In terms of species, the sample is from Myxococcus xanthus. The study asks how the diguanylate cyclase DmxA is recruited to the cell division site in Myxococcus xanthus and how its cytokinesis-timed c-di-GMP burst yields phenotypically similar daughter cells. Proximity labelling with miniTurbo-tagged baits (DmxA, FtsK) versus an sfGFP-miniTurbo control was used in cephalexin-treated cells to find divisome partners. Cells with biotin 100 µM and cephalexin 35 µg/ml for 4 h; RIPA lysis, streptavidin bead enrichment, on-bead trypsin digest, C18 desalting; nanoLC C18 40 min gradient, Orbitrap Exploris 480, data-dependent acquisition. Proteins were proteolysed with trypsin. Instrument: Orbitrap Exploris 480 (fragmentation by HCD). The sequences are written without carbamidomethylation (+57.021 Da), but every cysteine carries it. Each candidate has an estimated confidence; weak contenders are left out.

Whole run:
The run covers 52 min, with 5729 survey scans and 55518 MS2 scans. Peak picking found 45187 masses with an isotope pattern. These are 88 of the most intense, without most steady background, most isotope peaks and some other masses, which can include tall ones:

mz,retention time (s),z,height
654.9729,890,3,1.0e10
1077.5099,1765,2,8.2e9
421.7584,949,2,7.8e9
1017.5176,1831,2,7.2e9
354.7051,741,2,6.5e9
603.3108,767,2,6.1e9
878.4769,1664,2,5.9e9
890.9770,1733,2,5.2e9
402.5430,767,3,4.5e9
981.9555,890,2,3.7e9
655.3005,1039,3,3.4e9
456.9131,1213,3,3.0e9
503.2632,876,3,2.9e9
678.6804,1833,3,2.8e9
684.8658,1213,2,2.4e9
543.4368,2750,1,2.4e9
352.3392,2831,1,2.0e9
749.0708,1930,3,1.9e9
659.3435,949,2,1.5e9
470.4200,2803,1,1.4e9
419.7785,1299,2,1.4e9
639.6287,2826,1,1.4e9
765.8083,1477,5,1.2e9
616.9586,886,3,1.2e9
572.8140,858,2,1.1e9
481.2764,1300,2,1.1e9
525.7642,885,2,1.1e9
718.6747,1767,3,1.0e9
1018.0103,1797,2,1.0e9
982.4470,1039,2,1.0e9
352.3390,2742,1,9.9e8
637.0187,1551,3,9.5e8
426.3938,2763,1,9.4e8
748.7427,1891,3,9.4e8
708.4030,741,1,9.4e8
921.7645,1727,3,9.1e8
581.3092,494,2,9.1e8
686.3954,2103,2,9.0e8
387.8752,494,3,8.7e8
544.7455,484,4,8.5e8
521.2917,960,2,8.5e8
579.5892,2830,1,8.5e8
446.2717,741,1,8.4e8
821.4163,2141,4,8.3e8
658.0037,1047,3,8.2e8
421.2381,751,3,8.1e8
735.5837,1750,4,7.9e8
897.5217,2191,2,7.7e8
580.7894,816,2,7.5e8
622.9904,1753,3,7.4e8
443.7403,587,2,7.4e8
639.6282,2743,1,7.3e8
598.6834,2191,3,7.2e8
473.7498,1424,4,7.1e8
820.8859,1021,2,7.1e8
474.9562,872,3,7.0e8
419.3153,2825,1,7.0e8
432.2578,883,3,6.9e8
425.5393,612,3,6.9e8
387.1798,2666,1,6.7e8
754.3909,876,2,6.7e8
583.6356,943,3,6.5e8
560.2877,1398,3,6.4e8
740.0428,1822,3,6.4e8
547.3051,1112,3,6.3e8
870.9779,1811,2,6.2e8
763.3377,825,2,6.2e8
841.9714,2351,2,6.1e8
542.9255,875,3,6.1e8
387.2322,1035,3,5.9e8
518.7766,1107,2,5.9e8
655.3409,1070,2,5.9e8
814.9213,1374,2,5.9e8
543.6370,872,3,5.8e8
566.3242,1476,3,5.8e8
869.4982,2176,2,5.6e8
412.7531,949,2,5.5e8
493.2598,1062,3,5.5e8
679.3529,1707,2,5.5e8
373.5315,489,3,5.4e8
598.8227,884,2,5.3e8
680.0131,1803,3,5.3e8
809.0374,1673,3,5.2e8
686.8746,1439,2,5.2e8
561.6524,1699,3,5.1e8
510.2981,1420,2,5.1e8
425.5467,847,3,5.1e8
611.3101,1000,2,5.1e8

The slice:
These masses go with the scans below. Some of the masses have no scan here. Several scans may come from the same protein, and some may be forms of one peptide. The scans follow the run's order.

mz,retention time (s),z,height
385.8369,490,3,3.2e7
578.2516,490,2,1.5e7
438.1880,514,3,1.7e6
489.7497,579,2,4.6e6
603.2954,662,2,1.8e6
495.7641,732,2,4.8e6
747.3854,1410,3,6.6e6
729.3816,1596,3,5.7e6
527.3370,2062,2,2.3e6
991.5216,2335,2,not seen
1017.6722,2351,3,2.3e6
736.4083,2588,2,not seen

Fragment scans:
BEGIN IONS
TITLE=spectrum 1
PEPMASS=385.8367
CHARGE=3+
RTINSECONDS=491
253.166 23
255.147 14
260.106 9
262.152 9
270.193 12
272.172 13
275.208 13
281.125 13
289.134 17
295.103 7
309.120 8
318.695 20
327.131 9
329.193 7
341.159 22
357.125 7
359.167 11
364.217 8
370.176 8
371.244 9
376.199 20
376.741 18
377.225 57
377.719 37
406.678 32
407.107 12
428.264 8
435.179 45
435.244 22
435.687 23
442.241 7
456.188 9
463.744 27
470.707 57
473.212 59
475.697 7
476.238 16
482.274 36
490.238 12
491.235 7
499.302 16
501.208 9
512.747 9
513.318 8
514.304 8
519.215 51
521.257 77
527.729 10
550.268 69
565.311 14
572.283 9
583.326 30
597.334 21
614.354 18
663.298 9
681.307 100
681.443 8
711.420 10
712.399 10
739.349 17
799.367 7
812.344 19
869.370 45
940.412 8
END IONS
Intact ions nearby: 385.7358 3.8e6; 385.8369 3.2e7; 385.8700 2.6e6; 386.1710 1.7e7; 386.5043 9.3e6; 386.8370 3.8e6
Assignments: 260.106: internal AGM, 275.208: y2, 327.131: b4-NH3, 341.159: y5++, 406.678: y6++, 407.107: internal MDC, 435.244: y3, 470.707: y8++, 519.215: y9-NH3++, 527.729: y9++, 550.268: y4, 663.298: y5-H2O, 681.307: y5, 812.344: y6, 869.370: y7, 940.412: y8
Likeliest peptide: TNAGMMDCKK
Reliability: 0.99
Runners-up: n/a

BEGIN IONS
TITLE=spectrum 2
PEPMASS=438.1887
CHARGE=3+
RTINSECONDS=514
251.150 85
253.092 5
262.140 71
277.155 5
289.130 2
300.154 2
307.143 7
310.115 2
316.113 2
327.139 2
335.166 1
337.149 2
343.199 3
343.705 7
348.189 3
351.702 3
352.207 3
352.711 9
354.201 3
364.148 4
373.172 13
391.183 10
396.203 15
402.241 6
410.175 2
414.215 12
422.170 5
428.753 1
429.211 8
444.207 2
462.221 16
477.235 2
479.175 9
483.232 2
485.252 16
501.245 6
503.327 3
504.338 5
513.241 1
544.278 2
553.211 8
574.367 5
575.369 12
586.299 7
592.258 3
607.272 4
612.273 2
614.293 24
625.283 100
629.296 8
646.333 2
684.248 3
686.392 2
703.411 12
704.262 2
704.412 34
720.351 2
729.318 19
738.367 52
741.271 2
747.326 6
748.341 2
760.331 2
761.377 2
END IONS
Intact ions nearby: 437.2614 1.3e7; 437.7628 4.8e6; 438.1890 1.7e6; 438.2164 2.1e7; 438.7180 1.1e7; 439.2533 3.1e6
Assignments: 289.130: y2-H2O, 307.143: y2, 422.170: y3, 483.232: b4-H2O, 501.245: b4, 553.211: y4, 592.258: y10++, 612.273: b6-NH3, 629.296: b6, 684.248: y5, 741.271: y6, 760.331: b7
Likeliest peptide: ERTNAGMMDCK
Reliability: 0.90
Runners-up: n/a
Likely co-fragmented peptide: HIYAEDK (2+, m/z 438.22): 251.150: b2, 262.140: y2, 391.183: y3, 414.215: b3, 462.221: y4, 485.252: b4, 614.293: b5, 625.283: y5, 729.318: b6, 738.367: y6

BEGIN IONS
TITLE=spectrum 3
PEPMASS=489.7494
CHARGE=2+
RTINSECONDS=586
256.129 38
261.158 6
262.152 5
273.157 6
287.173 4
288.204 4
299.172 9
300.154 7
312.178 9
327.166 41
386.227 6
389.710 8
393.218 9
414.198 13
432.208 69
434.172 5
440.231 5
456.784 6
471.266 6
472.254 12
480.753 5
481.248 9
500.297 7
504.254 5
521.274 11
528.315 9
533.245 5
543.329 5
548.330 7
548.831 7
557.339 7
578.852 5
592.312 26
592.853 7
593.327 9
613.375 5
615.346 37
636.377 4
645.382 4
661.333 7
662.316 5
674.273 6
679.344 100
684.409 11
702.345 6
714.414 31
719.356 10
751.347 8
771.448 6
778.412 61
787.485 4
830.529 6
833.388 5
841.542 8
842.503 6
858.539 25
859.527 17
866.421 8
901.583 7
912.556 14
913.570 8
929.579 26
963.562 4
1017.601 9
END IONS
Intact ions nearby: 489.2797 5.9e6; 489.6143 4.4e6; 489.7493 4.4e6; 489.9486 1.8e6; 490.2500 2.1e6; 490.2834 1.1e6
Assignments: 300.154: b3, 389.710: y7++, 393.218: y3, 434.172: internal SAQM[+15.9949], 504.254: y4-NH3, 521.274: y4, 528.315: y5-CH4SO, 592.312: y5, 615.346: y6-CH4SO, 661.333: y6-H2O, 662.316: y6-NH3, 679.344: y6, 714.414: y7-CH4SO, 778.412: y7
Likeliest peptide: AEVSAQM[+15.9949]VK
Reliability: 0.99
Runners-up: n/a

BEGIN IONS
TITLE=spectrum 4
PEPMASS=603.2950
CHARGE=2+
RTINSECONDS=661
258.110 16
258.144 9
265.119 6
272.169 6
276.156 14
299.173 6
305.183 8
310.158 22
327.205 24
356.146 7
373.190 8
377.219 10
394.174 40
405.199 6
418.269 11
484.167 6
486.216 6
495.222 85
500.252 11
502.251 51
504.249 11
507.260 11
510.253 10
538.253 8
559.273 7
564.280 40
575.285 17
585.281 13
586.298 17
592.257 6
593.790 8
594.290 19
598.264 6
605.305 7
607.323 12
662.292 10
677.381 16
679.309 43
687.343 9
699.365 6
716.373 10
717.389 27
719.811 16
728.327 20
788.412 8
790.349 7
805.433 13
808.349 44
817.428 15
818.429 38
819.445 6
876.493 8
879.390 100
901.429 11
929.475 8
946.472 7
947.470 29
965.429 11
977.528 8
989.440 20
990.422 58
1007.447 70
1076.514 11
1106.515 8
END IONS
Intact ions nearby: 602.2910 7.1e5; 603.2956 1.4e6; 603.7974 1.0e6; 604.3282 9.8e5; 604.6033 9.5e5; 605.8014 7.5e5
Assignments: 299.173: internal VQA, 327.205: b3, 394.174: y3, 495.222: y9-H2O++, 507.260: y4, 510.253: b5-NH3, 564.280: y5, 594.290: p-H2O++, 679.309: y6, 790.349: y7-H2O, 808.349: y7, 879.390: y8, 989.440: y9-H2O, 990.422: y9-NH3, 1007.447: y9, 1106.515: y10
Likeliest peptide: VVQAEDGLCSK
Reliability: 0.99
Runners-up: n/a
Likely co-fragmented peptide: GAEETLTPEEK (2+, m/z 602.29): 258.110: b3, 276.156: y2, 405.199: y3, 502.251: y4, 817.428: y7, 946.472: y8

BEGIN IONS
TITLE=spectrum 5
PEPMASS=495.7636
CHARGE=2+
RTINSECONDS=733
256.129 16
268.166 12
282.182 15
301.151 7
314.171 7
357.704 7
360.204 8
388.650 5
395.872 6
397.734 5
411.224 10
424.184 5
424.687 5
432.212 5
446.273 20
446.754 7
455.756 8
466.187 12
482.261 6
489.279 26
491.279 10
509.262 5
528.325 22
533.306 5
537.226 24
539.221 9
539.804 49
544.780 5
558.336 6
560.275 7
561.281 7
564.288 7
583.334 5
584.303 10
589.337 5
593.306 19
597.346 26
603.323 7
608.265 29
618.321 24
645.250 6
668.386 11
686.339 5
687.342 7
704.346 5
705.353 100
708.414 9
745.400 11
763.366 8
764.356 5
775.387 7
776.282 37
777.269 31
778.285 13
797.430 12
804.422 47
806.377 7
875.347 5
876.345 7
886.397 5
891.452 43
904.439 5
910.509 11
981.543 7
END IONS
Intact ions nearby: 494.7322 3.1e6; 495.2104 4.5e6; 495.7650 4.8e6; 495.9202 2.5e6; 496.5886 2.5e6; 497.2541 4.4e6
Assignments: 268.166: b3-H2O, 301.151: y5-NH3++, 489.279: y4, 618.321: y5, 687.342: y6-H2O, 705.353: y6, 804.422: y7, 891.452: y8
Likeliest peptide: VSVSESLNR
Reliability: 0.99
Runners-up: n/a

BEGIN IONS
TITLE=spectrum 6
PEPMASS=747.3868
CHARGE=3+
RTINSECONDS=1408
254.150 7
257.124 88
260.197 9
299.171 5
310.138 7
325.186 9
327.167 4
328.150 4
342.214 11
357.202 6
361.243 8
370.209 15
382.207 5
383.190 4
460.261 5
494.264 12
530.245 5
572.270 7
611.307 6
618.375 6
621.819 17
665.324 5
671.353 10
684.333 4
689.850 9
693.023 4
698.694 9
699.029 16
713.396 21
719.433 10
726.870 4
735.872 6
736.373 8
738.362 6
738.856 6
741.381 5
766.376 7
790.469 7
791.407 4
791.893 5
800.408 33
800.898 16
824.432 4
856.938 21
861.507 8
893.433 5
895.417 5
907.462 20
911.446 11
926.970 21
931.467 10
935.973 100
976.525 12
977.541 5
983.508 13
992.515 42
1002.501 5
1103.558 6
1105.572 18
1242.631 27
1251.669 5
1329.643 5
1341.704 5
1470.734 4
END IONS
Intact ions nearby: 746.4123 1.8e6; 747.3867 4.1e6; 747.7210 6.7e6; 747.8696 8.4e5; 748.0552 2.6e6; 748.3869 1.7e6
Assignments: 257.124: b3, 260.197: y2, 299.171: internal GQL, 342.214: a4, 361.243: y3, 370.209: b4, 618.375: y6, 621.819: y12++, 671.353: y13++, 719.433: y7, 726.870: y14-H2O++, 735.872: y14++, 736.373: y14++ isotope, 741.381: p-H2O+++, 790.469: y8, 791.893: y15-NH3++, 856.938: y16++, 861.507: y9, 907.462: y17++, 926.970: y18-H2O++, 935.973: y18++, 976.525: y10, 983.508: y19-H2O++, 992.515: y19++, 1105.572: y11, 1242.631: y12, 1341.704: y13, 1470.734: y14
Likeliest peptide: AGQLGTIEEVHEDAATGSLTIK
Reliability: 0.99
Runners-up: n/a

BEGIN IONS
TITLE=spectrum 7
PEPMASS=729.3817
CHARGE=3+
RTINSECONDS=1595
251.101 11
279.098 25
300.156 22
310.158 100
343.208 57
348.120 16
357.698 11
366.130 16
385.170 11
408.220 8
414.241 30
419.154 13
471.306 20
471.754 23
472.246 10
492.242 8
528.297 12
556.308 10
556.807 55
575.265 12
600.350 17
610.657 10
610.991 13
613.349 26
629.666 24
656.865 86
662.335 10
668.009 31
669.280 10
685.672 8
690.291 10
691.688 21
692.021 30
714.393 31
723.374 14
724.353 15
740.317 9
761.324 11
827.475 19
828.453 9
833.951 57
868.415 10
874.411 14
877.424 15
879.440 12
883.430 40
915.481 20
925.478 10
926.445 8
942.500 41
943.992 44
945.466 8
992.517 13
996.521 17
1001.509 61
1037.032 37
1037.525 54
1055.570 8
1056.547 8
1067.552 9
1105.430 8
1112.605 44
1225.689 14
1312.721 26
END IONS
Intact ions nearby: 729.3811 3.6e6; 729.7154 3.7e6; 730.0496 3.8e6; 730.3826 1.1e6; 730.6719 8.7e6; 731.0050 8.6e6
Assignments: no assignments
Likeliest peptide: not identified

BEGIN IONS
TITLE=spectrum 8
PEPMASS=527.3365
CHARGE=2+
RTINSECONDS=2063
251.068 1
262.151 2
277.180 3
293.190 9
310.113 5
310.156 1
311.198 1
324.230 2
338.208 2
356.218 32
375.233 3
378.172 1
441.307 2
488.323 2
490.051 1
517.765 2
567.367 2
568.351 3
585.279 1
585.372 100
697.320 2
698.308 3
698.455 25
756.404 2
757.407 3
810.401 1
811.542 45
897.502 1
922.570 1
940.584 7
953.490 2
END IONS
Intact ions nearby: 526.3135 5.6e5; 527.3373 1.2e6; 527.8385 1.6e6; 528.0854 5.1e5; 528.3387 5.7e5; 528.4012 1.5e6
Assignments: 262.151: y2, 293.190: y5++, 324.230: internal LLP, 338.208: b3-H2O, 356.218: b3, 375.233: y3, 488.323: y4, 567.367: y5-H2O, 568.351: y5-NH3, 585.372: y5, 698.455: y6, 811.542: y7, 922.570: y8-H2O, 940.584: y8
Likeliest peptide: LELLPLLSR
Reliability: 0.99
Runners-up: n/a

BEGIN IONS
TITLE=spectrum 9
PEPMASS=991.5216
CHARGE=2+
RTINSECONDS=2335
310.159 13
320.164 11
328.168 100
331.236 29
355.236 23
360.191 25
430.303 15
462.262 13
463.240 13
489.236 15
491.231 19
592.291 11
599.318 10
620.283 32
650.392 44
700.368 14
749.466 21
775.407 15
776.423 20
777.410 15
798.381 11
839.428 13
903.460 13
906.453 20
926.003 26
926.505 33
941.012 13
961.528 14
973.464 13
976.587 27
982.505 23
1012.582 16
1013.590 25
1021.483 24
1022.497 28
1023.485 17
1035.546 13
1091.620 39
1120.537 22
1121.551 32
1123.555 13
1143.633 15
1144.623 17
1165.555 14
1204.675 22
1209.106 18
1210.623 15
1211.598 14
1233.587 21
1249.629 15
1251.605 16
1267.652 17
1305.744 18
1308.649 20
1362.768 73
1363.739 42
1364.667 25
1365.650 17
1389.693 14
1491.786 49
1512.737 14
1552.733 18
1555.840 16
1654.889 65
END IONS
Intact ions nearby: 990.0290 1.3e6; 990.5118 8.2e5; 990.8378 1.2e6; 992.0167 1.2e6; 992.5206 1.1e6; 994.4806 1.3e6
Assignments: 310.159: b3-H2O, 320.164: internal VGY, 328.168: b3, 331.236: y3, 360.191: internal PVY, 430.303: y4, 463.240: a4, 489.236: internal PVYE, 491.231: b4, 620.283: b5, 650.392: y6, 749.466: y7, 926.003: y17++, 926.505: y17++ isotope, 976.587: y9, 982.505: p-H2O++, 1091.620: y10, 1204.675: y11, 1233.587: b11, 1305.744: y12, 1362.768: y13, 1389.693: b13, 1491.786: y14, 1552.733: b14, 1654.889: y15
Likeliest peptide: MPVYEGTLDNIVGYVIAK
Reliability: 0.99
Runners-up: n/a

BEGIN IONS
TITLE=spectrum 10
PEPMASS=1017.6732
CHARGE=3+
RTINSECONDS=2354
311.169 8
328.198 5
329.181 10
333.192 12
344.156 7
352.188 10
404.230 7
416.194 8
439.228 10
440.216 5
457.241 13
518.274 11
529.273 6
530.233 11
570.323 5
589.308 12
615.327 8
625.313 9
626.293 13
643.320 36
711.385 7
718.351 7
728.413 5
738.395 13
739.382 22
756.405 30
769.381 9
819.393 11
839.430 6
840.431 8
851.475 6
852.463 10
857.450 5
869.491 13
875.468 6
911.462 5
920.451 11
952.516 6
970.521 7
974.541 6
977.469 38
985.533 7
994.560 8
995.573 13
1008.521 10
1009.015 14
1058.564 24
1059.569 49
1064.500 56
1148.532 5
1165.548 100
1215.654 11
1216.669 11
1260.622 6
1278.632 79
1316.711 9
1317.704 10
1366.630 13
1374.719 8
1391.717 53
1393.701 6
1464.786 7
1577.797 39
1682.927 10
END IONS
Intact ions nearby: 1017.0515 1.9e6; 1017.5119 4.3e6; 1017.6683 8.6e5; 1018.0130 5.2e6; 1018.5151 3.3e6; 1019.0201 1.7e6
Assignments: no assignments
Likeliest peptide: not identified
Several fragments fit a peptide of similar m/z: INTQWLLTSGTTEANAWK (2+, m/z 1017.51): 329.181: b3, 333.192: y2, 404.230: y3, 457.241: b4, 518.274: y4, 589.308: y5, 643.320: b5, 718.351: y6, 756.405: b6, 869.491: b7, 920.451: y8, 977.469: y9, 1064.500: y10, 1165.548: y11, 1278.632: y12, 1391.717: y13, 1577.797: y14

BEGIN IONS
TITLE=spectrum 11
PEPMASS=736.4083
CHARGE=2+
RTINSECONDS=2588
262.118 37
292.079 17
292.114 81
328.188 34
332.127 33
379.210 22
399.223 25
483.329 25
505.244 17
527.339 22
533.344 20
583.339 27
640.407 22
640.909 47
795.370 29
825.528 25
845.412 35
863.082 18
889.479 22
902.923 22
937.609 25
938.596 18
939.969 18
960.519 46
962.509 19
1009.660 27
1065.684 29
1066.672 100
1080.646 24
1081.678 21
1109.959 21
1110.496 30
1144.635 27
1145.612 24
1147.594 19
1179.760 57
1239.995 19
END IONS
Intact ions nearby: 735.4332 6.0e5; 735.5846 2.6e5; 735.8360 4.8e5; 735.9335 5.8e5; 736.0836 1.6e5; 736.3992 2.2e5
Assignments: 328.188: b3, 399.223: b4, 505.244: y4, 583.339: b6, 889.479: y8, 960.519: y9, 1144.635: y11
Likeliest peptide: DIVALAGTLLGDWK
Reliability: 0.90
Runners-up: n/a

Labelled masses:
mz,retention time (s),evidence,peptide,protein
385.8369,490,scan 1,TNAGMMDCKK,tsf
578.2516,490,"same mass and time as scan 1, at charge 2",TNAGMMDCKK,tsf
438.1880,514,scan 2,ERTNAGMMDCK,tsf
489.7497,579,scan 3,AEVSAQM[+15.9949]VK,tsf
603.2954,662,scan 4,VVQAEDGLCSK,FtsH ternary system domain-containing protein (A0A4Y6B5B5)
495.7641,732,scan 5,VSVSESLNR,FtsH ternary system domain-containing protein (A0A4Y6B5B5)
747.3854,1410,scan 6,AGQLGTIEEVHEDAATGSLTIK,FtsH ternary system domain-containing protein (A0A4Y6B5B5)
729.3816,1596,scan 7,unknown,-
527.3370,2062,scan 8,LELLPLLSR,FtsH ternary system domain-containing protein (A0A4Y6B5B5)
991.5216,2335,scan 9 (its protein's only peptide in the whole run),MPVYEGTLDNIVGYVIAK,Hemolysin (A0AAE6G331) (rests on one peptide)
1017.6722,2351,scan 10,unknown,-
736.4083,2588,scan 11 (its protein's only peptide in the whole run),DIVALAGTLLGDWK,Pseudouridine synthase (A0AAE6KW52) (rests on one peptide)

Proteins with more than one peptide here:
- Scans 1, 2 and 3: 3 peptides of Elongation factor Ts (tsf, Q1D1I0). These scans cover residues 2-10 and 14-25 of its 217 residues.
- Scans 4, 5, 6 and 8: 4 peptides of FtsH ternary system domain-containing protein (BHS09_13985, A0A4Y6B5B5). These scans cover residues 7-35 and 164-185 of its 188 residues.